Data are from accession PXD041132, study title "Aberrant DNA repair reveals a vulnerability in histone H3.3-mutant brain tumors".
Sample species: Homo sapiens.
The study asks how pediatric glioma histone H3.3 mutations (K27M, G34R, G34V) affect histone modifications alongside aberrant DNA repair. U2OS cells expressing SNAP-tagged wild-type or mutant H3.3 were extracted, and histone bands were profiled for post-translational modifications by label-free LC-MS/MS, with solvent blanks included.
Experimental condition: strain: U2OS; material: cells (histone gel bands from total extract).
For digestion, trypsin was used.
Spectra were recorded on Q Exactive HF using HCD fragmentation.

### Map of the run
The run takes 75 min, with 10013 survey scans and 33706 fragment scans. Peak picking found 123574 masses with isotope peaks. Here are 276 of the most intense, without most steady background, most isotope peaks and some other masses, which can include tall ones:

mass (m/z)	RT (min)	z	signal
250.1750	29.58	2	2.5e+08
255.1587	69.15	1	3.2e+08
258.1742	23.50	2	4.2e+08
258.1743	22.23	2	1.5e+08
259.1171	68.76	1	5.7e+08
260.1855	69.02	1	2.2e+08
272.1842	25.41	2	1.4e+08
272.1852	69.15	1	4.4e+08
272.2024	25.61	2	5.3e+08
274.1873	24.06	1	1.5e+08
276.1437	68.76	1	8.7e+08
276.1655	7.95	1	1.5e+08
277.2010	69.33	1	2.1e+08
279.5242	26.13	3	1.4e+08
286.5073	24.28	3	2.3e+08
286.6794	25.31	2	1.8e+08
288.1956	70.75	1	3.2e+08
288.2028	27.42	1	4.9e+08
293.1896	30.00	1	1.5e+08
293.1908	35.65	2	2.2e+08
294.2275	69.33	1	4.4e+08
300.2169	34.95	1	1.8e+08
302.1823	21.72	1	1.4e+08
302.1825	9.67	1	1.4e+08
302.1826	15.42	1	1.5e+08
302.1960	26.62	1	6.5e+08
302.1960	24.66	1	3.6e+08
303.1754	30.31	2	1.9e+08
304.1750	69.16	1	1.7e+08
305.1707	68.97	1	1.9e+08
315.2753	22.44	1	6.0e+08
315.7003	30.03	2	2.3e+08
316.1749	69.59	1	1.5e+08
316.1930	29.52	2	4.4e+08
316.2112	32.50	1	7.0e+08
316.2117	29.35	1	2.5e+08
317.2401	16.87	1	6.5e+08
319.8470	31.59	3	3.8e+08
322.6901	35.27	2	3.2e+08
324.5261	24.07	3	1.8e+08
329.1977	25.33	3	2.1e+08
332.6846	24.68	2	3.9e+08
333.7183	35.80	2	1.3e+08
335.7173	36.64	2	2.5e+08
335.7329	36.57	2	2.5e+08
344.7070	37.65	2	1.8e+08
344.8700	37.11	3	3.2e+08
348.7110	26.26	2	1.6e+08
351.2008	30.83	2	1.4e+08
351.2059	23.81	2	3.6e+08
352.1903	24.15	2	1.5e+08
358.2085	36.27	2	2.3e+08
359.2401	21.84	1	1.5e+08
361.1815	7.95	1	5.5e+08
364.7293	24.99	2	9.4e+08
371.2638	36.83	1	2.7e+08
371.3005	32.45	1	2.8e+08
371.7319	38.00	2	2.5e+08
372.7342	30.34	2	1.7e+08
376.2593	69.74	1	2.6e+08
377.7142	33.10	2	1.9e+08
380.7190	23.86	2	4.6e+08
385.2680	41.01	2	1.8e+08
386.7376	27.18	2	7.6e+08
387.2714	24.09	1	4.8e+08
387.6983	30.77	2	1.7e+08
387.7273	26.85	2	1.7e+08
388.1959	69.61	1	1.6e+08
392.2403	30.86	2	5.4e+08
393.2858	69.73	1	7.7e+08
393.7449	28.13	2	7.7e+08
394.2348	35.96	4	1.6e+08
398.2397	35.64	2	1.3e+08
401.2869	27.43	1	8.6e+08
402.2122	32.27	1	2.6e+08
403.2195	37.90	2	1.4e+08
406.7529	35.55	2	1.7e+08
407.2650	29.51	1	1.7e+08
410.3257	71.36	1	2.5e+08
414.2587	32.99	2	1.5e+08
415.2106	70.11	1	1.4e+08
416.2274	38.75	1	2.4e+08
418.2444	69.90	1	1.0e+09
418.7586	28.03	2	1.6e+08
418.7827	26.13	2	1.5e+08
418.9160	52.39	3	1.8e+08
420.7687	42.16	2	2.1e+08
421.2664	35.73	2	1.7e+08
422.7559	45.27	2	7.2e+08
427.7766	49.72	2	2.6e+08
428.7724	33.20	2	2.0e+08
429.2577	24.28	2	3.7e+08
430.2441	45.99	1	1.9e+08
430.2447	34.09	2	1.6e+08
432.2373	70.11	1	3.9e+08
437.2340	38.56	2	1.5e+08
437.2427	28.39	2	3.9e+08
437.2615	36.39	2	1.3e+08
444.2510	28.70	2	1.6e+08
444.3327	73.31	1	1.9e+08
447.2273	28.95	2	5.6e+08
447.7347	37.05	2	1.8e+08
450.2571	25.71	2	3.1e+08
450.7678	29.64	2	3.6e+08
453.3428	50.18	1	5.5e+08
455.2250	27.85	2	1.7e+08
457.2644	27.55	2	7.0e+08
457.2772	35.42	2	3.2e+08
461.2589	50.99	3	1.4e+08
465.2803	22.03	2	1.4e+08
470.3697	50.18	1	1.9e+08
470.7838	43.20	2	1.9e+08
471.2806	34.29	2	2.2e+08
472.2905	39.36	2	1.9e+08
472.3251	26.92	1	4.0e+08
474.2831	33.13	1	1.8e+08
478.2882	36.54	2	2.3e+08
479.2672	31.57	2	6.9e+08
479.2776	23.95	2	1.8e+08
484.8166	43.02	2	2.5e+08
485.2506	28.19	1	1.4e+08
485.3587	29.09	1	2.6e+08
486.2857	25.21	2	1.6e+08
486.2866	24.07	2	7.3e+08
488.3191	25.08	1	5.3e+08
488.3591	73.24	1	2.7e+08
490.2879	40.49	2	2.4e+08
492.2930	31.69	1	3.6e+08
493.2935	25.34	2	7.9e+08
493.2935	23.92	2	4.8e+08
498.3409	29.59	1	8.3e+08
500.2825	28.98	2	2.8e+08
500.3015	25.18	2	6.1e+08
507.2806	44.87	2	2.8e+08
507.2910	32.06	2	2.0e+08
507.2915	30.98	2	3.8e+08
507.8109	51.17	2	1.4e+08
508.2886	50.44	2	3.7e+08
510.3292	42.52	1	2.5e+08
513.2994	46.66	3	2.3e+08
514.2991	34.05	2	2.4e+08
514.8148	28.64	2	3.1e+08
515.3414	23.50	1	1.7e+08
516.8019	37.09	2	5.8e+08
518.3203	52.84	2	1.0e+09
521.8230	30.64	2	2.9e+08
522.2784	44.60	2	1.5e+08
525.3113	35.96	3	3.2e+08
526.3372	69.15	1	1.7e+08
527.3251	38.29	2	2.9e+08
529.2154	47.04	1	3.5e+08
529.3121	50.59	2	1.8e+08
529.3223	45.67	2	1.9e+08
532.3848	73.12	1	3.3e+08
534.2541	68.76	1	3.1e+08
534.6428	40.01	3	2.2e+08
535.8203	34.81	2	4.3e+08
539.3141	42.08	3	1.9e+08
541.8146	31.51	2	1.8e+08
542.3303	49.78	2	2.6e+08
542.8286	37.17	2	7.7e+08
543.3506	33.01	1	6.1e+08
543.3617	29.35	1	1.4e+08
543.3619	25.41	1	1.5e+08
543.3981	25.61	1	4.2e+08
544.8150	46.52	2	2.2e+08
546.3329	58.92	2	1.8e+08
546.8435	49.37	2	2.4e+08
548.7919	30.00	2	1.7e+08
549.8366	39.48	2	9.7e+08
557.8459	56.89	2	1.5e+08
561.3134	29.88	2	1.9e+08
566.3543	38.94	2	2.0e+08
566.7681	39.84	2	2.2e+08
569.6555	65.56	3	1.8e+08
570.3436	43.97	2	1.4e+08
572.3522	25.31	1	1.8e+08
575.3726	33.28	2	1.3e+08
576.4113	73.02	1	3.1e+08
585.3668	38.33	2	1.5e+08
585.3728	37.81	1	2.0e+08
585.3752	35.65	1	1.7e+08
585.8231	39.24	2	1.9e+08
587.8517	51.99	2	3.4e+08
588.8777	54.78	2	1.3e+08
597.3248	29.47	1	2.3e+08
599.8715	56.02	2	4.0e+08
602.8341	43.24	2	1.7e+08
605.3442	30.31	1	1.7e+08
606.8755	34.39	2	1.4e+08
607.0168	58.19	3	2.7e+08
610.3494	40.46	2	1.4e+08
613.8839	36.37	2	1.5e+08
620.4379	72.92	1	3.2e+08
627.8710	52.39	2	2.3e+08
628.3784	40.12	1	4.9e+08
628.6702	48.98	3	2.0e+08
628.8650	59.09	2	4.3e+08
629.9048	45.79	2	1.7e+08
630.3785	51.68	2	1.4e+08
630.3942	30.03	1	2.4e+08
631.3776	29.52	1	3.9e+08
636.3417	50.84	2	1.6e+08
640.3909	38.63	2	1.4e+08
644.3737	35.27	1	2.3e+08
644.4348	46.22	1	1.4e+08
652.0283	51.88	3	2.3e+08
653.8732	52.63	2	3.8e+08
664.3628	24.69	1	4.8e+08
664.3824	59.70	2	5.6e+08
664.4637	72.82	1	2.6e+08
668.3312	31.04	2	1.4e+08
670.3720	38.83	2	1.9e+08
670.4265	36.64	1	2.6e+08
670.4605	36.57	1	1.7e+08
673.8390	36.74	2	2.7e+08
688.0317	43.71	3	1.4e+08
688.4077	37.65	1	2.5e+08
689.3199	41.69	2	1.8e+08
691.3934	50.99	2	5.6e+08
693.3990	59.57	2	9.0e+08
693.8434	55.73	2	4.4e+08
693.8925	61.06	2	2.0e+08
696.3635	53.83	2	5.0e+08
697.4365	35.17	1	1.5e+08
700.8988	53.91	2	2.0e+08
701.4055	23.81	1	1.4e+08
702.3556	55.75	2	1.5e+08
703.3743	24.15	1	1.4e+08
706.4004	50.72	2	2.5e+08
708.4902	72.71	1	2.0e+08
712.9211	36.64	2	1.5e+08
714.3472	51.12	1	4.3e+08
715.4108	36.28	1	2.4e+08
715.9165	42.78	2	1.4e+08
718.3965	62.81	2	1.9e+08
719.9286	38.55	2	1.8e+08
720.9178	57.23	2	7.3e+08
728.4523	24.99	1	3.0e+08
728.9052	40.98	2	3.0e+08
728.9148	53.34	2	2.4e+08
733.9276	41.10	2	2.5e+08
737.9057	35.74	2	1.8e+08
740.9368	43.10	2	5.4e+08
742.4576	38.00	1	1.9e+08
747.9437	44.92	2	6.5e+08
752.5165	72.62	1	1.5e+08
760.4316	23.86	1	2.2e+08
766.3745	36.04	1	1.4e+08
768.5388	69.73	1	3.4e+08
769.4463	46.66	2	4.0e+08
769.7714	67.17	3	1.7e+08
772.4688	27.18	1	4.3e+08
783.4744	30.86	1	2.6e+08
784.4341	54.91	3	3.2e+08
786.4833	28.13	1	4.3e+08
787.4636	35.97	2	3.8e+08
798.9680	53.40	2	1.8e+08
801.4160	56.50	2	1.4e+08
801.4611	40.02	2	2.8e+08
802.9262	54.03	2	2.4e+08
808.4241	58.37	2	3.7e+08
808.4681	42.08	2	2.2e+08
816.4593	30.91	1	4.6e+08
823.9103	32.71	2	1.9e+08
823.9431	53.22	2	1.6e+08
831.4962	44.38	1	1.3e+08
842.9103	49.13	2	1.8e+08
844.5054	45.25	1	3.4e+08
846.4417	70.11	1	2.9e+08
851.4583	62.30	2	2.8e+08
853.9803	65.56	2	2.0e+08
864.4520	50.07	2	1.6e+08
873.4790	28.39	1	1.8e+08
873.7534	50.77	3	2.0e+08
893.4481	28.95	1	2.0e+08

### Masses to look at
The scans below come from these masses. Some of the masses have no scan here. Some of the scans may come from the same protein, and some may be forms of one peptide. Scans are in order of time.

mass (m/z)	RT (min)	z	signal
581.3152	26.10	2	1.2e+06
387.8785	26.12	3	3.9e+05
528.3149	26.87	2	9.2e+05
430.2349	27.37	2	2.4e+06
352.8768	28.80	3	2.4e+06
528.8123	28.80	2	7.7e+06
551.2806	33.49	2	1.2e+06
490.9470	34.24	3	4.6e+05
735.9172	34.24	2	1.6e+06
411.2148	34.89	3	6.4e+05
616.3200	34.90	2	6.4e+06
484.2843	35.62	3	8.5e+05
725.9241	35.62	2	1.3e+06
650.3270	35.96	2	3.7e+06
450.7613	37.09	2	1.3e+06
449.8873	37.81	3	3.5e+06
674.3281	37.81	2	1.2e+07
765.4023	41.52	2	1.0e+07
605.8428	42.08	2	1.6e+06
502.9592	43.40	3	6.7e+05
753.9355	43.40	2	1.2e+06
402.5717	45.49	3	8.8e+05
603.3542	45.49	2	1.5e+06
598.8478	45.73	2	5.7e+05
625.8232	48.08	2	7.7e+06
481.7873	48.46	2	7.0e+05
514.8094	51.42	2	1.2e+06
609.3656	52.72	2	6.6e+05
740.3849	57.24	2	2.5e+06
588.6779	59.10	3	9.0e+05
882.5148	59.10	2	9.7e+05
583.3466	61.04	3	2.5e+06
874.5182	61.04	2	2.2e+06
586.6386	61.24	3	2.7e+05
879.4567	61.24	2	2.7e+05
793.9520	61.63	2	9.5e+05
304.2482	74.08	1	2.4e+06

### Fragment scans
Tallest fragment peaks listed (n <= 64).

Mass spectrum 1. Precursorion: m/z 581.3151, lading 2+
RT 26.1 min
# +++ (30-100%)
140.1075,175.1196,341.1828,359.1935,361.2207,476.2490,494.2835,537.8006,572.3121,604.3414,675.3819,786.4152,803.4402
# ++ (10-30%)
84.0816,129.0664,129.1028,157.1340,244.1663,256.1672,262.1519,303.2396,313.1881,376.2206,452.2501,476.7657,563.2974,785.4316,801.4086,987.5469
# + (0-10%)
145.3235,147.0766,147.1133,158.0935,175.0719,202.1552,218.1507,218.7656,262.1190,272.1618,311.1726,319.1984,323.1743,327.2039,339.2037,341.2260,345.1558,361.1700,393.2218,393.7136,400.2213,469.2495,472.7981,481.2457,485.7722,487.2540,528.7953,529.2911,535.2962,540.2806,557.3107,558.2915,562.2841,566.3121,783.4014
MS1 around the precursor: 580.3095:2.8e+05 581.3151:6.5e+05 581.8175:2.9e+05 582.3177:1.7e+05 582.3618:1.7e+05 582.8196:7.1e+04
Assigned peaks: 175.1196 (y1), 262.1519 (y2), 361.2207 (y3), 476.2490 (y4), 604.3414 (y5), 675.3819 (y6), 803.4402 (y7), 494.2835 (y8^2), 537.8006 (y9^2), 175.0719 (b2), 359.1935 (b3), 487.2540 (b4), 558.2915 (b5), 801.4086 (b7), 158.0935 (y1-17), 785.4316 (y7-18), 786.4152 (y7-17), 393.2218 (y7-18^2), 393.7136 (y7-17^2), 485.7722 (y8-17^2), 528.7953 (y9-18^2), 529.2911 (y9-17^2), 341.1828 (b3-18), 540.2806 (b5-18), 783.4014 (b7-18), 147.0766 (a2), 572.3121 (precursor-18^2), 244.1663 (internal SK(prop)-28), 272.1618 (internal SK(prop)), 313.1881 (internal K(prop)Q), 400.2213 (internal SK(prop)Q), 84.0816 (imm. K-17)
Possible identities:
1. SSK(prop)QAKDVSR	strong, 90%
From: Clathrin light chain A (CLTA, P09496)

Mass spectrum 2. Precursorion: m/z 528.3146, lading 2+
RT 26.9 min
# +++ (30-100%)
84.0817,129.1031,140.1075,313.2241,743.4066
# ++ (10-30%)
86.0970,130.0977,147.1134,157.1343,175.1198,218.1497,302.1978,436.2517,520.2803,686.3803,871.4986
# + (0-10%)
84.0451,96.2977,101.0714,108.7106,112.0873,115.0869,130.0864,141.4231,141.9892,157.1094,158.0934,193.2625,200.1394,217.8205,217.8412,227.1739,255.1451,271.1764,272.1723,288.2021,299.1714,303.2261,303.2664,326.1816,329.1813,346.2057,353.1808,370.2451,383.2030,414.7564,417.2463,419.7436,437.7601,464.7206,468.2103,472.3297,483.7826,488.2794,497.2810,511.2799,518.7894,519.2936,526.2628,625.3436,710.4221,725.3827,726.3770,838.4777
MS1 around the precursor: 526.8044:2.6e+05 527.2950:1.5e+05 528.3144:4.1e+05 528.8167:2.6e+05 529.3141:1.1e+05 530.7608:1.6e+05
Assigned peaks: 147.1134 (y1), 218.1497 (y2), 346.2057 (y3), 417.2463 (y4), 488.2794 (y5), 686.3803 (y7), 743.4066 (y8), 871.4986 (y9), 436.2517 (y9^2), 313.2241 (b2), 370.2451 (b3), 710.4221 (b7), 838.4777 (b8), 419.7436 (b8^2), 129.1031 (y1-18), 130.0864 (y1-17), 200.1394 (y2-18), 329.1813 (y3-17), 725.3827 (y8-18), 726.3770 (y8-17), 157.1343 (a1), 84.0451 (imm. Q-17), 84.0817 (imm. K-17), 101.0714 (imm. Q)
Possible identities:
1. K(prop)KGPTAAQAK	strong, 85%
2. (prop)-KKGPTAAQAK	very weak, 5%
The fragments leave the site open.
From: Endothelial differentiation-related factor 1 (EDF1, O60869)

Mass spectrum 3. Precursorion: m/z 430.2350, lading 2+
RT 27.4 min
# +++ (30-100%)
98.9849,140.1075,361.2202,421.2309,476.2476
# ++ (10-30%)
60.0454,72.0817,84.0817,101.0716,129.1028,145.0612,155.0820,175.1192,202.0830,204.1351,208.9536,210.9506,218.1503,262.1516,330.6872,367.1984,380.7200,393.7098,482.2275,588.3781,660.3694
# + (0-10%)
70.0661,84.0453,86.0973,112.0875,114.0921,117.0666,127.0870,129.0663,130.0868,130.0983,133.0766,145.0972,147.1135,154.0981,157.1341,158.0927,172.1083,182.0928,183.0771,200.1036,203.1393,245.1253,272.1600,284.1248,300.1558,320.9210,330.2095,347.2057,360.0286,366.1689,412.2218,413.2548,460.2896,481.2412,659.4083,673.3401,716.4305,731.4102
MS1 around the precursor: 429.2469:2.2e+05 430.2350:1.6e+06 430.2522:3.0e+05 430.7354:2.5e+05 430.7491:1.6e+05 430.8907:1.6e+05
Relative to scan 1, this peptide measures about 302.16 Da lighter. Shared peaks include that scan's y1, y2, y3 and y4.
Assigned peaks: 175.1192 (y1), 262.1516 (y2), 361.2202 (y3), 476.2476 (y4), 660.3694 (y5), 330.6872 (y5^2), 731.4102 (y6), 200.1036 (b2), 158.0927 (y1-17), 245.1253 (y2-17), 182.0928 (b2-18), 183.0771 (b2-17), 367.1984 (b3-17), 481.2412 (b4-18), 482.2275 (b4-17), 101.0716 (a1), 172.1083 (a2), 421.2309 (precursor-18^2), 272.1600 (internal K(prop)D-28), 300.1558 (internal K(prop)D), 60.0454 (imm. S), 72.0817 (imm. V), 84.0453 (imm. Q-17), 112.0875 (imm. R-17)
Possible identities:
1. QAK(prop)DVSR	strong, 90%
From: Clathrin light chain A (CLTA, P09496)

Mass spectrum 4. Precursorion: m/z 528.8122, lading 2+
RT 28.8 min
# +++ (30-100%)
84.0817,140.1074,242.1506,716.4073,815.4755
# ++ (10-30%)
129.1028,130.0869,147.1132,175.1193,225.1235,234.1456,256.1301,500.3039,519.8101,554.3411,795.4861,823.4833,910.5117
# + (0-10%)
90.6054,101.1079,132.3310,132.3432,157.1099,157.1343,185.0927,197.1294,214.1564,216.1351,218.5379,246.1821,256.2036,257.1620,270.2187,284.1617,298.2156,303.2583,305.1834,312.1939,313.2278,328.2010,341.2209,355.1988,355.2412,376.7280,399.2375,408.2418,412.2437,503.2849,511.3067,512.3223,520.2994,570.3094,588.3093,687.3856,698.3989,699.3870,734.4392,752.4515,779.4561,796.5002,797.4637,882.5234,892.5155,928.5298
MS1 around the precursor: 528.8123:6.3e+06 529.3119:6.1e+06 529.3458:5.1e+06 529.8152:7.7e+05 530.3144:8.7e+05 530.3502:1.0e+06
Assigned peaks: 147.1132 (y1), 234.1456 (y2), 305.1834 (y3), 503.2849 (y5), 716.4073 (y7), 815.4755 (y8), 408.2418 (y8^2), 500.3039 (y9^2), 242.1506 (b2), 341.2209 (b3), 554.3411 (b5), 752.4515 (b7), 376.7280 (b7^2), 823.4833 (b8), 412.2437 (b8^2), 910.5117 (b9), 129.1028 (y1-18), 130.0869 (y1-17), 216.1351 (y2-18), 698.3989 (y7-18), 699.3870 (y7-17), 797.4637 (y8-18), 399.2375 (y8-18^2), 225.1235 (b2-17), 734.4392 (b7-18), 214.1564 (a2), 313.2278 (a3), 795.4861 (a8), 882.5234 (a9), 519.8101 (precursor-18^2), 520.2994 (precursor-17^2), 84.0817 (imm. K-17), 101.1079 (imm. K)
Possible identities:
1. GK(prop)VGRPTASK	strong, 90%
From: Nuclear ubiquitous casein and cyclin-dependent kinase substrate 1 (NUCKS1, Q9H1E3)

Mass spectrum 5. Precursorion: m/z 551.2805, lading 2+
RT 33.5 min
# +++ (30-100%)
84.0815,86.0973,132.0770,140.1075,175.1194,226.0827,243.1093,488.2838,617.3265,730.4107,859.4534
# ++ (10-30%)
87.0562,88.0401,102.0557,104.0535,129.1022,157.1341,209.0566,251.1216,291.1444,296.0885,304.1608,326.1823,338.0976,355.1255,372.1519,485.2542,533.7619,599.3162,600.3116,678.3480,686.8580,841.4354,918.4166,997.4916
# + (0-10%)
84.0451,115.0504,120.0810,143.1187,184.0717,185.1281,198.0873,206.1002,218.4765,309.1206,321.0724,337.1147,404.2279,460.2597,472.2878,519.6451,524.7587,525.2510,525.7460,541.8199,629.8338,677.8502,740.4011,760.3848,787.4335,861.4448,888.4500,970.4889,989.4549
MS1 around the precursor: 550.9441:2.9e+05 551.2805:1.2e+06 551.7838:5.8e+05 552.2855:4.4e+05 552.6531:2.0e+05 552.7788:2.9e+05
Assigned peaks: 175.1194 (y1), 304.1608 (y2), 488.2838 (y3), 617.3265 (y4), 730.4107 (y5), 859.4534 (y6), 243.1093 (b2), 372.1519 (b3), 599.3162 (y4-18), 841.4354 (y6-18), 970.4889 (y7-17), 485.2542 (y7-18^2), 226.0827 (b2-17), 355.1255 (b3-17), 87.0562 (a1), 84.0451 (imm. E-18), 86.0973 (imm. L/I), 102.0557 (imm. E)
Possible identities:
1. NQELEK(prop)ER	strong, 90%
From: STAM-binding protein (STAMBP, O95630)

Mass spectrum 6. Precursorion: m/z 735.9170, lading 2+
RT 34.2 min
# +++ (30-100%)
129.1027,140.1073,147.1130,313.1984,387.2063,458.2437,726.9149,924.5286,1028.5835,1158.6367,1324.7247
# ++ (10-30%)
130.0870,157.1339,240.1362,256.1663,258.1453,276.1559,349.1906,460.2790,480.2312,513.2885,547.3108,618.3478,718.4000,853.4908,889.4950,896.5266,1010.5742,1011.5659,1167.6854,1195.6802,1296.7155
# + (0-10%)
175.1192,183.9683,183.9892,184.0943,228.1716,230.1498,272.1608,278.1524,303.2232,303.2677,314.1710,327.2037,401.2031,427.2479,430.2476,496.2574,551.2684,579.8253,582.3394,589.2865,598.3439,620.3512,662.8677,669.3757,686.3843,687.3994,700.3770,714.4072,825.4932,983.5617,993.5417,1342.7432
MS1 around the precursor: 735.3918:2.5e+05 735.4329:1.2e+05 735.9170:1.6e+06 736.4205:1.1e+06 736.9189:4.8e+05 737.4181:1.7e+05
Assigned peaks: 147.1130 (y1), 276.1559 (y2), 460.2790 (y3), 547.3108 (y4), 618.3478 (y5), 889.4950 (y7), 1158.6367 (y10), 579.8253 (y10^2), 686.3843 (y12^2), 313.1984 (b3), 582.3394 (b6), 669.3757 (b7), 853.4908 (b8), 427.2479 (b8^2), 924.5286 (b9), 1011.5659 (b10), 1195.6802 (b11), 598.3439 (b11^2), 1324.7247 (b12), 662.8677 (b12^2), 130.0870 (y1-17), 258.1453 (y2-18), 1296.7155 (y11-18), 993.5417 (b10-18), 129.1027 (a2), 825.4932 (a8), 983.5617 (a10), 1167.6854 (a11), 726.9149 (precursor-18^2), 228.1716 (internal K(prop)A-28), 256.1663 (internal K(prop)A), 272.1608 (internal SK(prop)), 314.1710 (internal K(prop)E), 401.2031 (internal SK(prop)E)
Possible identities:
1. VGRPTASK(prop)ASK(prop)EK	strong, 90%
From: Nuclear ubiquitous casein and cyclin-dependent kinase substrate 1 (NUCKS1, Q9H1E3)

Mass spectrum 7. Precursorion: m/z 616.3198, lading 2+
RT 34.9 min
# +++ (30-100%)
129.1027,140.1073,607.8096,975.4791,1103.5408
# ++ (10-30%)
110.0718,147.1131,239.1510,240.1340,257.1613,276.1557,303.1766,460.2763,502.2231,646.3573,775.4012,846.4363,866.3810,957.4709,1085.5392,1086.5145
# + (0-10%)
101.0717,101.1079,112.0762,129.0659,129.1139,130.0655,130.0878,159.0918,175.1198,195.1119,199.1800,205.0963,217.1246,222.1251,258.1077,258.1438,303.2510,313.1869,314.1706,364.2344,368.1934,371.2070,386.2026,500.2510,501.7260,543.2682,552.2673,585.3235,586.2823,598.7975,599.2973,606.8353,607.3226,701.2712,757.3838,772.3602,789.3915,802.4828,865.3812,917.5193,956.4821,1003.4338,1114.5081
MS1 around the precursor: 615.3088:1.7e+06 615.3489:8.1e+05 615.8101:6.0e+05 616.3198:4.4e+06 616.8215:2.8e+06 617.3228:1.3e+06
Assigned peaks: 147.1131 (y1), 276.1557 (y2), 460.2763 (y3), 646.3573 (y4), 775.4012 (y5), 846.4363 (y6), 975.4791 (y7), 1103.5408 (y8), 552.2673 (y8^2), 257.1613 (b2), 386.2026 (b3), 586.2823 (b5), 772.3602 (b6), 956.4821 (b7), 1085.5392 (b8), 543.2682 (b8^2), 129.1027 (y1-18), 130.0878 (y1-17), 258.1438 (y2-18), 757.3838 (y5-18), 957.4709 (y7-18), 1086.5145 (y8-17), 239.1510 (b2-18), 240.1340 (b2-17), 368.1934 (b3-18), 101.1079 (a1), 607.3226 (precursor-18^2), 607.8096 (precursor-17^2), 258.1077 (internal QE), 314.1706 (internal K(prop)E), 371.2070 (internal WK(prop)), 500.2510 (internal EWK(prop)), 101.0717 (imm. Q), 159.0918 (imm. W)
Possible identities:
1. KQEAEWK(prop)EK	strong, 90%
From: Clathrin light chain A (CLTA, P09496)

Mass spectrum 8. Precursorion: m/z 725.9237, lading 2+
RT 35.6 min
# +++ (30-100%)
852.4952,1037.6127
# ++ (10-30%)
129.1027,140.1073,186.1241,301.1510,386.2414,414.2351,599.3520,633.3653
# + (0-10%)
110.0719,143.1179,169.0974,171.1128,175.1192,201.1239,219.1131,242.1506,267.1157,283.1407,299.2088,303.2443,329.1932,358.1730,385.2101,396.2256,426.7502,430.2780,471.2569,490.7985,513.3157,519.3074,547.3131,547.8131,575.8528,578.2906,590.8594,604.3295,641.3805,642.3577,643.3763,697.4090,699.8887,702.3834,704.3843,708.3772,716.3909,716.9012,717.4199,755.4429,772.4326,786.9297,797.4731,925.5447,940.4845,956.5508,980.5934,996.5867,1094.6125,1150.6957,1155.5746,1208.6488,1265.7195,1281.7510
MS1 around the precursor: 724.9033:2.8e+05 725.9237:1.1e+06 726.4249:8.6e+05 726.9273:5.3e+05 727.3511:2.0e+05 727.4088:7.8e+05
Assigned peaks: 175.1192 (y1), 329.1932 (y3), 513.3157 (y4), 642.3577 (y5), 755.4429 (y6), 852.4952 (y7), 426.7502 (y7^2), 980.5934 (y8), 490.7985 (y8^2), 1037.6127 (y9), 519.3074 (y9^2), 1150.6957 (y10), 575.8528 (y10^2), 1265.7195 (y11), 633.3653 (y11^2), 697.4090 (y12^2), 186.1241 (b2), 301.1510 (b3), 414.2351 (b4), 471.2569 (b5), 599.3520 (b6), 169.0974 (b2-17), 283.1407 (b3-18), 396.2256 (b4-18), 386.2414 (a4), 143.1179 (internal IG-28), 171.1128 (internal IG), 242.1506 (internal K(prop)G), 299.2088 (internal IGK)
Possible identities:
1. GKDIGKPIEK(prop)GPR	strong, 90%
From: Endothelial differentiation-related factor 1 (EDF1, O60869)

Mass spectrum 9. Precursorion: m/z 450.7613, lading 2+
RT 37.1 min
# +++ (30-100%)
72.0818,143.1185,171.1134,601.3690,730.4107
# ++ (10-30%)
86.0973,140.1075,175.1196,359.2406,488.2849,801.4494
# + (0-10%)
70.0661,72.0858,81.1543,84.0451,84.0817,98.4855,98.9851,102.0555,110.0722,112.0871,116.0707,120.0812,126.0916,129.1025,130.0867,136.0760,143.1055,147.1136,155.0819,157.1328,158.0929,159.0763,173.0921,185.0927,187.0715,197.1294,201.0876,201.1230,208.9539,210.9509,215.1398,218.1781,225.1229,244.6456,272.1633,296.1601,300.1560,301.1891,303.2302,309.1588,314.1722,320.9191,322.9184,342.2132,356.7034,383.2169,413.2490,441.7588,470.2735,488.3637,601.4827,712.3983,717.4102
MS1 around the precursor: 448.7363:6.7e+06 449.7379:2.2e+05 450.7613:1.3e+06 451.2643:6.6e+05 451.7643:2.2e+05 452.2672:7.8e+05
Assigned peaks: 175.1196 (y1), 359.2406 (y2), 488.2849 (y3), 601.3690 (y4), 301.1891 (y4^2), 730.4107 (y5), 801.4494 (y6), 171.1134 (b2), 300.1560 (b3), 158.0929 (y1-17), 342.2132 (y2-17), 470.2735 (y3-18), 712.3983 (y5-18), 356.7034 (y5-18^2), 143.1185 (a2), 272.1633 (a3), 441.7588 (precursor-18^2), 173.0921 (internal AE-28), 201.0876 (internal AE), 296.1601 (internal EK(prop)-18), 314.1722 (internal EK(prop)), 72.0818 (imm. V), 84.0451 (imm. E-18), 86.0973 (imm. L/I), 102.0555 (imm. E), 112.0871 (imm. R-17)
Possible identities:
1. VAELEK(prop)R	strong, 90%
From: Dynactin subunit 2 (DCTN2, Q13561)

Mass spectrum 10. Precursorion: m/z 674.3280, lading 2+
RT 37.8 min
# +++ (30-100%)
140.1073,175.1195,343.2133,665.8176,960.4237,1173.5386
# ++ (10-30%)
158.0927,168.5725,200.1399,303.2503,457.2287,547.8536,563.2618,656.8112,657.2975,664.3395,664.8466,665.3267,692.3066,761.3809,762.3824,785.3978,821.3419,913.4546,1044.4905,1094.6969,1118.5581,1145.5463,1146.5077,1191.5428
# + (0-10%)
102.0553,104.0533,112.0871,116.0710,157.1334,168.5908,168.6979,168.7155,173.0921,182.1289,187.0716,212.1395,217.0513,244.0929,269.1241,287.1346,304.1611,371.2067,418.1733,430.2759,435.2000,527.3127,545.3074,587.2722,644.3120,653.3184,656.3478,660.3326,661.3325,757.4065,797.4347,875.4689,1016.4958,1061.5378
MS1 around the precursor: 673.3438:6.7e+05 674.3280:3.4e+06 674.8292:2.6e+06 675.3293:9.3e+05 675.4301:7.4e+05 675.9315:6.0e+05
Assigned peaks: 175.1195 (y1), 304.1611 (y2), 435.2000 (y3), 563.2618 (y4), 692.3066 (y5), 821.3419 (y6), 371.2067 (b2), 527.3127 (b3), 656.3478 (b4), 785.3978 (b5), 913.4546 (b6), 457.2287 (b6^2), 1044.4905 (b7), 1173.5386 (b8), 587.2722 (b8^2), 158.0927 (y1-17), 287.1346 (y2-17), 418.1733 (y3-17), 960.4237 (y7-17), 1146.5077 (y8-17), 157.1334 (a1), 343.2133 (a2), 1016.4958 (a7), 1145.5463 (a8), 665.3267 (precursor-18^2), 665.8176 (precursor-17^2), 102.0553 (imm. E), 104.0533 (imm. M), 112.0871 (imm. R-17)
Possible identities:
1. K(prop)WREEQMER	strong, 85%
2. (prop)-KWREEQMER	very weak, 5%
The fragments leave the site open.
From: Clathrin light chain A (CLTA, P09496)

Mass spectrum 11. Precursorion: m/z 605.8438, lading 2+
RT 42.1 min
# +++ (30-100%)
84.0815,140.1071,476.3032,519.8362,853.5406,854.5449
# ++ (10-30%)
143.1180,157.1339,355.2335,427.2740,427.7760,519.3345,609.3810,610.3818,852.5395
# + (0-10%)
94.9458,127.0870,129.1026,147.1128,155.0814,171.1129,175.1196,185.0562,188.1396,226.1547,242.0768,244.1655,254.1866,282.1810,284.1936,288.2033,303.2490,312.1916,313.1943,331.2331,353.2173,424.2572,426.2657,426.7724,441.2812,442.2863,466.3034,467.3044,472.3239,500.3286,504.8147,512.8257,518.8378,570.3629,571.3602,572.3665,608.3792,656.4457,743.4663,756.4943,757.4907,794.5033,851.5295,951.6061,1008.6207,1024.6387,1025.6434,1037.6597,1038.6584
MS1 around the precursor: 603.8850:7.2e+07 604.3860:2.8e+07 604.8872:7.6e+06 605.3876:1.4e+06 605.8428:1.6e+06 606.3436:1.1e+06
Assigned peaks: 175.1196 (y1), 288.2033 (y2), 472.3239 (y3), 656.4457 (y4), 757.4907 (y5), 854.5449 (y6), 427.7760 (y6^2), 951.6061 (y7), 476.3032 (y7^2), 1008.6207 (y8), 504.8147 (y8^2), 185.0562 (b2-18), 242.0768 (b3-18)
Possible identities:
1. DSGPPTK(prop)K(prop)IR	strong, 90%
From: Nuclear ubiquitous casein and cyclin-dependent kinase substrate 1 (NUCKS1, Q9H1E3)

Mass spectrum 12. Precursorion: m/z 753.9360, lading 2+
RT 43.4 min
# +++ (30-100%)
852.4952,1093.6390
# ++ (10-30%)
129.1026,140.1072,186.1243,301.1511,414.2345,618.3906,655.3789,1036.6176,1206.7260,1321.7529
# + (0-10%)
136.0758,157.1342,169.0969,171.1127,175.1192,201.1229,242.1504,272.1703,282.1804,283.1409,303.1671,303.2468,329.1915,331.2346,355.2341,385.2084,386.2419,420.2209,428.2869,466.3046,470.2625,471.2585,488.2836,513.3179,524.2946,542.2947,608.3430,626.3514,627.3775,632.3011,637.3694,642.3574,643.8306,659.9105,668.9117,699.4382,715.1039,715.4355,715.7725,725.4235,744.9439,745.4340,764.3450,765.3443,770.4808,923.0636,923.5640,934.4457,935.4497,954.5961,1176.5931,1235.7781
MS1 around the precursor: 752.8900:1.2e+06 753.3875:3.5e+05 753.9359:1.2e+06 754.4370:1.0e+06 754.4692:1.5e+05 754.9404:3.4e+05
Relative to scan 8, this peptide measures about 56.02 Da heavier. Shared peaks include scan 8's b3, b4, b5, y1, y3, y4, y5 and y7. Shifted by that mass: scan 8's b6 to 655.3789, y8 to 1036.6176, y9 to 1093.6390, y10 to 1206.7260, y11 to 1321.7529.
Assigned peaks: 175.1192 (y1), 272.1703 (y2), 329.1915 (y3), 513.3179 (y4), 642.3574 (y5), 852.4952 (y7), 1036.6176 (y8), 1093.6390 (y9), 1206.7260 (y10), 1321.7529 (y11), 725.4235 (y12^2), 186.1243 (b2), 301.1511 (b3), 414.2345 (b4), 471.2585 (b5), 655.3789 (b6), 169.0969 (b2-17), 283.1409 (b3-18), 637.3694 (b6-18), 386.2419 (a4), 171.1127 (internal IG), 242.1504 (internal GK(prop)), 282.1804 (internal K(prop)P), 355.2341 (internal IGK(prop)), 470.2625 (internal DIGK(prop))
Possible identities:
1. GKDIGK(prop)PIEK(prop)GPR	strong, 90%
From: Endothelial differentiation-related factor 1 (EDF1, O60869)

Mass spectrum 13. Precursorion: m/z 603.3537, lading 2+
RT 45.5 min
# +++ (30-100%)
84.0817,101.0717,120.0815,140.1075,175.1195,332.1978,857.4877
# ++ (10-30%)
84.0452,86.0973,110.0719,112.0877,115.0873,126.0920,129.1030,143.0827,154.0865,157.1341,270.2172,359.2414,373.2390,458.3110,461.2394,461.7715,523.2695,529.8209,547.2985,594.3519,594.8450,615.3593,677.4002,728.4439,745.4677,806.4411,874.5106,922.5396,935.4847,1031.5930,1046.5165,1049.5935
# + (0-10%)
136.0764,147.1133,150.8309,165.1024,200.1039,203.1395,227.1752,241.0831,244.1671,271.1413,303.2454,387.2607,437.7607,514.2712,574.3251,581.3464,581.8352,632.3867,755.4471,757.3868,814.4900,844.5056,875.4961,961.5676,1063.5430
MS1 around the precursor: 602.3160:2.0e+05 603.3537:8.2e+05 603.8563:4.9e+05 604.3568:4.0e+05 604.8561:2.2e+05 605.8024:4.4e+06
Assigned peaks: 175.1195 (y1), 632.3867 (y5), 745.4677 (y6), 373.2390 (y6^2), 874.5106 (y7), 437.7607 (y7^2), 529.8209 (y8^2), 332.1978 (b2), 461.2394 (b3), 574.3251 (b4), 875.4961 (b7), 1031.5930 (b8), 615.3593 (y5-17), 728.4439 (y6-17), 857.4877 (b7-18), 594.3519 (precursor-18^2), 594.8450 (precursor-17^2), 84.0452 (imm. E-18), 86.0973 (imm. L/I), 112.0877 (imm. R-17), 120.0815 (imm. F)
Possible identities:
1. FK(prop)ELSTLRR	strong, 90%
From: Spectrin alpha chain, non-erythrocytic 1 (SPTAN1, Q13813)

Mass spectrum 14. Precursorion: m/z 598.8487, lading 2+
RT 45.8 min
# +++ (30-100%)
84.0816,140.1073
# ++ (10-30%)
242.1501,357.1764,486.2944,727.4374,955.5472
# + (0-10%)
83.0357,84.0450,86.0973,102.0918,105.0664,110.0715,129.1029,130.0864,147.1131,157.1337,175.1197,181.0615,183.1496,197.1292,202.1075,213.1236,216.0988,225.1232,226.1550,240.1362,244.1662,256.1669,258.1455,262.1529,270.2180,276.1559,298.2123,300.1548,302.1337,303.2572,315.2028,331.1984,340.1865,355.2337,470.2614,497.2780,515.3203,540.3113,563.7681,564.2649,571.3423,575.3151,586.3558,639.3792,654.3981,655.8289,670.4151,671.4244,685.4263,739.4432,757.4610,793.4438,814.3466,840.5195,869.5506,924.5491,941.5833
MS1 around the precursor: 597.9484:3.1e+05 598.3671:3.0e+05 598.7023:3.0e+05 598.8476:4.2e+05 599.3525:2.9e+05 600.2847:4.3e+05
Assigned peaks: 147.1131 (y1), 276.1559 (y2), 486.2944 (y4), 670.4151 (y5), 727.4374 (y6), 840.5195 (y7), 955.5472 (y8), 242.1501 (b2), 357.1764 (b3), 470.2614 (b4), 129.1029 (y1-18), 130.0864 (y1-17), 258.1455 (y2-18), 225.1232 (b2-17), 340.1865 (internal PIE), 355.2337 (internal IGK(prop)), 84.0450 (imm. E-18), 84.0816 (imm. K-17), 86.0973 (imm. L/I)
Possible identities:
1. GK(prop)DIGK(prop)PIEK	strong, 90%
From: Endothelial differentiation-related factor 1 (EDF1, O60869)

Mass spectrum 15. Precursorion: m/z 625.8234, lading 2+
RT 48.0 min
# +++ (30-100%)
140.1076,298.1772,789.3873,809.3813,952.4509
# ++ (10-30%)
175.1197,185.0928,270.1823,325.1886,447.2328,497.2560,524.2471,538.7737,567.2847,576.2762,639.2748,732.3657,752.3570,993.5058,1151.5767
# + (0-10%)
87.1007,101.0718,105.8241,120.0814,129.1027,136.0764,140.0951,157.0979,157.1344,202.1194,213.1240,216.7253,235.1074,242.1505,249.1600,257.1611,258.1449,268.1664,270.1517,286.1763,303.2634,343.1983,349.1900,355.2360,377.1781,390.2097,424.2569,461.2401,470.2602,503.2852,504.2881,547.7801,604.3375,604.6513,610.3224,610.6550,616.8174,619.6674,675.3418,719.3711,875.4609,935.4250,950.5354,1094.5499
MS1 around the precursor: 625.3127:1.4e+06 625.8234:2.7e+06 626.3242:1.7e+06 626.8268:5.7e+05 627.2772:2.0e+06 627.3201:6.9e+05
Assigned peaks: 175.1197 (y1), 377.1781 (y3), 524.2471 (y4), 639.2748 (y5), 752.3570 (y6), 809.3813 (y7), 993.5058 (y8), 497.2560 (y8^2), 1094.5499 (y9), 547.7801 (y9^2), 1151.5767 (y10), 157.0979 (b2), 258.1449 (b3), 538.7737 (b10^2), 567.2847 (y10-18^2), 424.2569 (b4-18), 298.1772 (b6-17^2), 129.1027 (a2), 616.8174 (precursor-18^2), 235.1074 (internal FS), 242.1505 (internal K(prop)G), 268.1664 (internal TK(prop)-18), 286.1763 (internal TK(prop)), 325.1886 (internal GTK(prop)-18), 343.1983 (internal GTK(prop)), 355.2360 (internal K(prop)GL), 470.2602 (internal K(prop)GLD), 120.0814 (imm. F)
Possible identities:
1. VGTK(prop)GLDFSDR	strong, 90%
From: Dynactin subunit 2 (DCTN2, Q13561)

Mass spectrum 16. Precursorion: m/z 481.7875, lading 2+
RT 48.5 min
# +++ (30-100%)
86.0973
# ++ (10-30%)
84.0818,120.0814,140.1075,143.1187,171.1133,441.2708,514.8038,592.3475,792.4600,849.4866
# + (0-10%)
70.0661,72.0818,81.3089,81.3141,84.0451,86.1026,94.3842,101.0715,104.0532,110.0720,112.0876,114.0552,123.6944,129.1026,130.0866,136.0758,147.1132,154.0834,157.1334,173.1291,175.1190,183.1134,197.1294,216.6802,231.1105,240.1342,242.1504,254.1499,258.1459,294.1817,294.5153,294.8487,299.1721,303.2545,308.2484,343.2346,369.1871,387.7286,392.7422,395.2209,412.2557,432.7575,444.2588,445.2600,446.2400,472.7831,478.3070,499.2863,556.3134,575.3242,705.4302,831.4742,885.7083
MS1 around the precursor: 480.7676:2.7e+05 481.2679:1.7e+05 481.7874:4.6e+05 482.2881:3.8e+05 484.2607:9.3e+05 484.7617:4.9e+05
Assigned peaks: 147.1132 (y1), 294.1817 (y2), 478.3070 (y3), 592.3475 (y4), 705.4302 (y5), 792.4600 (y6), 849.4866 (y7), 171.1133 (b2), 258.1459 (b3), 129.1026 (y1-18), 130.0866 (y1-17), 575.3242 (y4-17), 387.7286 (y6-18^2), 831.4742 (y7-18), 240.1342 (b3-18), 143.1187 (a2), 472.7831 (precursor-18^2), 299.1721 (internal NK(prop)), 412.2557 (internal LNK(prop)), 446.2400 (internal NK(prop)F), 499.2863 (internal SLNK(prop)), 84.0818 (imm. K-17), 86.0973 (imm. L/I), 120.0814 (imm. F)
Possible identities:
1. LGSLNK(prop)FK	strong, 90%
From: Probable ATP-dependent RNA helicase DDX47 (DDX47, Q9H0S4)

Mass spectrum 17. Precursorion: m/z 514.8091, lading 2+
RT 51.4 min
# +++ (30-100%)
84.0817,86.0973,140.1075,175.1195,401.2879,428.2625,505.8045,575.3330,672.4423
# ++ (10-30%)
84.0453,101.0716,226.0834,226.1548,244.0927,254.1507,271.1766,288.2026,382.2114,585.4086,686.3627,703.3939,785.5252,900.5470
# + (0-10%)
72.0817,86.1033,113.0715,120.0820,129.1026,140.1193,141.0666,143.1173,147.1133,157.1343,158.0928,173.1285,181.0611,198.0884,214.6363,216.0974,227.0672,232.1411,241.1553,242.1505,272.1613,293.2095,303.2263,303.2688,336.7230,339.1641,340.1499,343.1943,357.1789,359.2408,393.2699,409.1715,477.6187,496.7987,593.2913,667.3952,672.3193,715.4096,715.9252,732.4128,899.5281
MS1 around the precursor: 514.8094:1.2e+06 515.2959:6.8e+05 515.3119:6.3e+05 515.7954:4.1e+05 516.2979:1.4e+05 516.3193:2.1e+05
Assigned peaks: 175.1195 (y1), 288.2026 (y2), 401.2879 (y3), 585.4086 (y4), 293.2095 (y4^2), 672.4423 (y5), 336.7230 (y5^2), 785.5252 (y6), 393.2699 (y6^2), 900.5470 (y7), 244.0927 (b2), 357.1789 (b3), 158.0928 (y1-17), 271.1766 (y2-17), 226.0834 (b2-18), 227.0672 (b2-17), 339.1641 (b3-18), 340.1499 (b3-17), 101.0716 (a1), 216.0974 (a2), 505.8045 (precursor-18^2), 254.1507 (internal SK(prop)-18), 272.1613 (internal SK(prop)), 84.0453 (imm. Q-17), 86.0973 (imm. L/I)
Possible identities:
1. QDLSK(prop)ILR	strong, 90%
From: Protein FAM98A (FAM98A, Q8NCA5)

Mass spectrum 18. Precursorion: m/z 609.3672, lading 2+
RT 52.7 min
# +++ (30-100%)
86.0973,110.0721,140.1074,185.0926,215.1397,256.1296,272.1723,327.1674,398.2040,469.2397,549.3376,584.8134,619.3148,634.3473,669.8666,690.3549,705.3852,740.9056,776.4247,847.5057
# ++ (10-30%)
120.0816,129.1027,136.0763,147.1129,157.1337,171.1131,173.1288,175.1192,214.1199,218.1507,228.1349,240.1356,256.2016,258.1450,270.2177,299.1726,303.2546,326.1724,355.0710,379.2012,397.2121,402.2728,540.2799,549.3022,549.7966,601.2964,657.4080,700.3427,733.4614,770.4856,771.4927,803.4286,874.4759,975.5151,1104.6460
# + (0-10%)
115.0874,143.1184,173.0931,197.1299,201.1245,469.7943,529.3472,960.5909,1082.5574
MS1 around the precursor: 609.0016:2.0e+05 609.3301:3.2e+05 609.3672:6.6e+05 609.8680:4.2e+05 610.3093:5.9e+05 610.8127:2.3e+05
Compared with scan 16, this peptide measures about 255.16 Da heavier. Recurring here: that scan's b2, b3 and y1. Shifted by that mass: that scan's y2 to 549.3376 (y4 here), y3 to 733.4614 (y5 here), y4 to 847.5057 (y6 here), y5 to 960.5909 (y7 here), y7 to 1104.6460 (y9 here).
Assigned peaks: 147.1129 (y1), 218.1507 (y2), 402.2728 (y3), 549.3376 (y4), 733.4614 (y5), 847.5057 (y6), 960.5909 (y7), 1104.6460 (y9), 171.1131 (b2), 258.1450 (b3), 129.1027 (y1-18), 201.1245 (y2-17), 240.1356 (b3-18), 143.1184 (a2), 86.0973 (imm. L/I), 120.0816 (imm. F)
Possible identities:
1. LGSLNK(prop)FK(prop)AK	strong, 90%
From: Probable ATP-dependent RNA helicase DDX47 (DDX47, Q9H0S4)

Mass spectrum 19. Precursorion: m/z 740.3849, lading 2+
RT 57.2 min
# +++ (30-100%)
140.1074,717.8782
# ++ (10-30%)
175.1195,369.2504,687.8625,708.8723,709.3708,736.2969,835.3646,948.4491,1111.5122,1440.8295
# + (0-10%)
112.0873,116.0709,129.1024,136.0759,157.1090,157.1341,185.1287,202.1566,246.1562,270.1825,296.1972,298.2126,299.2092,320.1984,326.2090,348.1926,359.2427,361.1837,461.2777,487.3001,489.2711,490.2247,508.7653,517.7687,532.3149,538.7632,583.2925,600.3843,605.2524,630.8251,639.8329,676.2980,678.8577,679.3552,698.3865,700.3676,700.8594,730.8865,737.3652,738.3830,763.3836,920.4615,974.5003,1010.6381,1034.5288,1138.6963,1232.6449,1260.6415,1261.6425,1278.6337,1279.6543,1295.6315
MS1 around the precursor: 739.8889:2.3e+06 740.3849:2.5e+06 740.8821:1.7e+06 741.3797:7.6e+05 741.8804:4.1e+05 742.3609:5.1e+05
Assigned peaks: 175.1195 (y1), 361.1837 (y3), 490.2247 (y4), 605.2524 (y5), 736.2969 (y6), 835.3646 (y7), 948.4491 (y8), 1111.5122 (y9), 1295.6315 (y10), 185.1287 (b2), 369.2504 (b3), 532.3149 (b4), 157.1090 (y1-18), 157.1341 (a2), 461.2777 (internal LK(prop)Y), 112.0873 (imm. R-17), 136.0759 (imm. Y)
Possible identities:
1. ALK(prop)YLVMDEADR	strong, 90%
From: Probable ATP-dependent RNA helicase DDX47 (DDX47, Q9H0S4)

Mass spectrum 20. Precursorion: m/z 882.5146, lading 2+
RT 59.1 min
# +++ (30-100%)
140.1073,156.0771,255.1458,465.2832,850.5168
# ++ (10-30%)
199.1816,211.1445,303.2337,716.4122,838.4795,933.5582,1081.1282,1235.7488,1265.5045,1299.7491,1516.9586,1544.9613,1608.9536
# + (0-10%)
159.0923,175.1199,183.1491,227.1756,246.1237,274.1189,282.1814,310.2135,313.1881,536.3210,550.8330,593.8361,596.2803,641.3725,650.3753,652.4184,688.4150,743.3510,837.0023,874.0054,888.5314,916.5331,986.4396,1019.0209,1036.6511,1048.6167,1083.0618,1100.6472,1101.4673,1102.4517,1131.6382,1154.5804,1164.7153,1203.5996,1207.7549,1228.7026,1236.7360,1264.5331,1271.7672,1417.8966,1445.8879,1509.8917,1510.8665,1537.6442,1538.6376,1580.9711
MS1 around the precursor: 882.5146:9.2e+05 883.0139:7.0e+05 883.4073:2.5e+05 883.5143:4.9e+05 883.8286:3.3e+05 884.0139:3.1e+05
Assigned peaks: 156.0771 (y1), 255.1458 (y2), 465.2832 (y4), 536.3210 (y5), 1048.6167 (y9), 716.4122 (b6), 916.5331 (b8), 1100.6472 (b9), 550.8330 (b9^2), 1228.7026 (b10), 1299.7491 (b11), 650.3753 (b11^2), 1509.8917 (b13), 1608.9536 (b14), 652.4184 (b6-64), 1036.6511 (b9-64), 1164.7153 (b10-64), 1235.7488 (b11-64), 641.3725 (b11-18^2), 1445.8879 (b13-64), 1544.9613 (b14-64), 688.4150 (a6), 888.5314 (a8), 850.5168 (precursor-64^2), 874.0054 (precursor-17^2), 183.1491 (internal PL-28), 199.1816 (internal LI-28), 211.1445 (internal PL), 227.1756 (internal LI), 282.1814 (internal APL), 310.2135 (internal PLV), 313.1881 (internal K(prop)Q)
Possible identities:
1. M(ox)RSVLISLK(prop)QAPLVH	strong, 90%
From: Clathrin light chain A (CLTA, P09496)

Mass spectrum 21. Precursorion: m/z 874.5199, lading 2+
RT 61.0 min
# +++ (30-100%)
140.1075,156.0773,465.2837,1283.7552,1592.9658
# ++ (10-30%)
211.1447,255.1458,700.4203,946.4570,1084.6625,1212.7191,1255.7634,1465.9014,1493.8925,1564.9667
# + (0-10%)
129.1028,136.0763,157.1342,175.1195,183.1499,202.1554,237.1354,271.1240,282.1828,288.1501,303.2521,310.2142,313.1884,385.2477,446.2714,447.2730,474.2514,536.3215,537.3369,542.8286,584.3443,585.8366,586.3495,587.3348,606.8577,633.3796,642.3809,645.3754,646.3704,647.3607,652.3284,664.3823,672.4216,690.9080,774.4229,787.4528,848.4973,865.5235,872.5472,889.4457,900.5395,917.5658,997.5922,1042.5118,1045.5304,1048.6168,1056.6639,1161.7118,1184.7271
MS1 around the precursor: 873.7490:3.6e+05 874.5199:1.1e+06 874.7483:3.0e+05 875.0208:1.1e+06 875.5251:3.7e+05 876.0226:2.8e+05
Relative to scan 20, this peptide measures about 15.99 Da lighter. The peaks in common include that scan's y1, y2, y4, y5 and y9. Shifted by that mass, divided by the ion's charge: that scan's b6 to 700.4203, b8 to 900.5395, b9 to 1084.6625, b9^2 to 542.8286, b10 to 1212.7191.
Assigned peaks: 156.0773 (y1), 255.1458 (y2), 465.2837 (y4), 536.3215 (y5), 664.3823 (y6), 848.4973 (y7), 1048.6168 (y9), 1161.7118 (y10), 288.1501 (b2), 474.2514 (b4), 587.3348 (b5), 700.4203 (b6), 787.4528 (b7), 900.5395 (b8), 1084.6625 (b9), 542.8286 (b9^2), 1212.7191 (b10), 606.8577 (b10^2), 1283.7552 (b11), 642.3809 (b11^2), 690.9080 (b12^2), 1493.8925 (b13), 1592.9658 (b14), 237.1354 (y2-18), 447.2730 (y4-18), 271.1240 (b2-17), 633.3796 (b11-18^2), 672.4216 (a6), 872.5472 (a8), 1056.6639 (a9), 1184.7271 (a10), 1255.7634 (a11), 1465.9014 (a13), 1564.9667 (a14), 183.1499 (internal PL-28), 211.1447 (internal PL), 282.1828 (internal APL), 310.2142 (internal PLV), 313.1884 (internal K(prop)Q), 385.2477 (internal SLK(prop))
Possible identities:
1. MRSVLISLK(prop)QAPLVH	strong, 90%
From: Clathrin light chain A (CLTA, P09496)

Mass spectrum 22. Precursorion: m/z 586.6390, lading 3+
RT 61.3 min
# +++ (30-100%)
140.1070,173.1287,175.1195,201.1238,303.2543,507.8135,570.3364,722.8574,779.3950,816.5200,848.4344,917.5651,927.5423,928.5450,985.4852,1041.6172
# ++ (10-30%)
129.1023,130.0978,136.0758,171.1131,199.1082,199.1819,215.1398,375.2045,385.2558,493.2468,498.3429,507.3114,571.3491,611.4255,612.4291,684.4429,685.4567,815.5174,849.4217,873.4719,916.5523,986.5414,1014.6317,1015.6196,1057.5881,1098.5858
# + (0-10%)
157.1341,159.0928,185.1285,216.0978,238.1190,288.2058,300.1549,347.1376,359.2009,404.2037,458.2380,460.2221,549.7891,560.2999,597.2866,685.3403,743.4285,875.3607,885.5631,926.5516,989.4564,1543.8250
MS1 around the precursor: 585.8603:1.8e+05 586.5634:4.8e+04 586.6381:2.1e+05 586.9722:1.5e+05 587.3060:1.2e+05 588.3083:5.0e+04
Assigned peaks: 175.1195 (y1), 570.3364 (y4), 848.4344 (y6), 985.4852 (y7), 493.2468 (y7^2), 549.7891 (y8^2), 722.8574 (y11^2), 779.3950 (y12^2), 201.1238 (b2), 173.1287 (a2), 347.1376 (internal SQM), 460.2221 (internal LSQM), 136.0758 (imm. Y)
Possible identities:
1. SLLSQMLHYDPNK(prop)R	strong, 90%
From: Cyclin-dependent kinase 2 (CDK2, P24941)

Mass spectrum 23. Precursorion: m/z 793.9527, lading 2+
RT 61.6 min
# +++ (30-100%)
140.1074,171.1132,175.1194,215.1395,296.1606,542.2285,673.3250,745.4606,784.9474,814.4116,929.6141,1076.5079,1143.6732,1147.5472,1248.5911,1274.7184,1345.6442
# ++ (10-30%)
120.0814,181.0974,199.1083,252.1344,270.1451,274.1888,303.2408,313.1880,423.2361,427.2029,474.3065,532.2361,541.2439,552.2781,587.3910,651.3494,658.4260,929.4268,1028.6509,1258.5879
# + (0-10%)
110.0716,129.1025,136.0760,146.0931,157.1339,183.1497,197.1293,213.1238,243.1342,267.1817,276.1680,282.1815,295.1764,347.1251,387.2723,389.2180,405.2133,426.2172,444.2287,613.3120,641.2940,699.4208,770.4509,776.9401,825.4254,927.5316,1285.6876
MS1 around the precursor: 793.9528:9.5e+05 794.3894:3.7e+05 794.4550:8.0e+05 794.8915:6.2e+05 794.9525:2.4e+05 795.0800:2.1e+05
Assigned peaks: 175.1194 (y1), 274.1888 (y2), 387.2723 (y3), 474.3065 (y4), 587.3910 (y5), 658.4260 (y6), 745.4606 (y7), 1028.6509 (y9), 1143.6732 (y10), 1274.7184 (y11), 313.1880 (b2), 444.2287 (b3), 295.1764 (b2-18), 296.1606 (b2-17), 426.2172 (b3-18), 427.2029 (b3-17), 541.2439 (b4-18), 542.2285 (b4-17), 641.2940 (b5-17), 825.4254 (b6-17), 784.9474 (precursor-18^2)
Possible identities:
1. QK(prop)MDVK(prop)SALSIVR	strong, 90%
From: Dual specificity protein phosphatase 3 (DUSP3, P51452)

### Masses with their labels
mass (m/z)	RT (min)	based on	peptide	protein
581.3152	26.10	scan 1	SSK(prop)QAKDVSR	CLTA
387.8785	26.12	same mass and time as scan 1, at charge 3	SSK(prop)QAKDVSR	CLTA
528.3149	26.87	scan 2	K(prop)KGPTAAQAK (site uncertain)	EDF1
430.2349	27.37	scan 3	QAK(prop)DVSR	CLTA
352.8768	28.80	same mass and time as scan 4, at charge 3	GK(prop)VGRPTASK	NUCKS1
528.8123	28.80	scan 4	GK(prop)VGRPTASK	NUCKS1
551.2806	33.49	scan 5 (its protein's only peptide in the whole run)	NQELEK(prop)ER	STAMBP (rests on one peptide)
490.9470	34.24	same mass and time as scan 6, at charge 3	VGRPTASK(prop)ASK(prop)EK	NUCKS1
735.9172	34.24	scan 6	VGRPTASK(prop)ASK(prop)EK	NUCKS1
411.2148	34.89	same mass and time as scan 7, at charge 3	KQEAEWK(prop)EK	CLTA
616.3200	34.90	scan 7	KQEAEWK(prop)EK	CLTA
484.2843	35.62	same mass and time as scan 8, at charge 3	GKDIGKPIEK(prop)GPR	EDF1
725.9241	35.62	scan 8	GKDIGKPIEK(prop)GPR	EDF1
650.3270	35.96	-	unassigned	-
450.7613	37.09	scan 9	VAELEK(prop)R	DCTN2
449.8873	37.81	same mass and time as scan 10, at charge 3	K(prop)WREEQMER (site uncertain)	CLTA
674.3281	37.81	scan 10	K(prop)WREEQMER (site uncertain)	CLTA
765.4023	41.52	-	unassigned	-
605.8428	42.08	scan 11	DSGPPTK(prop)K(prop)IR	NUCKS1
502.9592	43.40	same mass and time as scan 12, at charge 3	GKDIGK(prop)PIEK(prop)GPR	EDF1
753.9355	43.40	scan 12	GKDIGK(prop)PIEK(prop)GPR	EDF1
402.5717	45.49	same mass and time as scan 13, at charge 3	FK(prop)ELSTLRR	SPTAN1
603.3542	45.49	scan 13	FK(prop)ELSTLRR	SPTAN1
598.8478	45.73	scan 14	GK(prop)DIGK(prop)PIEK	EDF1
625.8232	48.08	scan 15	VGTK(prop)GLDFSDR	DCTN2
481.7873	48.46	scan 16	LGSLNK(prop)FK	DDX47
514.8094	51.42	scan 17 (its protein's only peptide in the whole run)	QDLSK(prop)ILR	FAM98A (rests on one peptide)
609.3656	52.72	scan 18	LGSLNK(prop)FK(prop)AK	DDX47
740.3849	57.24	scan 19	ALK(prop)YLVMDEADR	DDX47
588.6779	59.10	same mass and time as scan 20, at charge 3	M(ox)RSVLISLK(prop)QAPLVH	CLTA
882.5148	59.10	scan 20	M(ox)RSVLISLK(prop)QAPLVH	CLTA
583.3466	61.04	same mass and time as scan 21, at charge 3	MRSVLISLK(prop)QAPLVH	CLTA
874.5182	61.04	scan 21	MRSVLISLK(prop)QAPLVH	CLTA
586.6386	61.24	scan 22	SLLSQMLHYDPNK(prop)R	CDK2
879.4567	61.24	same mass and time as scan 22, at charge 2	SLLSQMLHYDPNK(prop)R	CDK2
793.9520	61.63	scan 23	QK(prop)MDVK(prop)SALSIVR	DUSP3
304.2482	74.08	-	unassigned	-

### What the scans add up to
- Scans 1, 3, 7, 10, 20 and 21: 5 peptides of Clathrin light chain A (CLTA, P09496). These scans cover residues 112-120, 130-138 and 224-248 of its 248 residues.
- Scans 2, 8, 12 and 14: 3 peptides of Endothelial differentiation-related factor 1 (EDF1, O60869). These scans cover residues 14-23 and 134-146 of its 148 residues.
- Scans 4, 6 and 11: 3 peptides of Nuclear ubiquitous casein and cyclin-dependent kinase substrate 1 (NUCKS1, Q9H1E3). These scans cover residues 29-38 and 187-201 of its 243 residues.
- Scans 9 and 15: 2 peptides of Dynactin subunit 2 (DCTN2, Q13561). These scans cover residues 62-72 and 224-230 of its 401 residues.
- Scans 16, 18 and 19: 3 peptides of Probable ATP-dependent RNA helicase DDX47 (DDX47, Q9H0S4). These scans cover residues 167-178 and 303-312 of its 455 residues.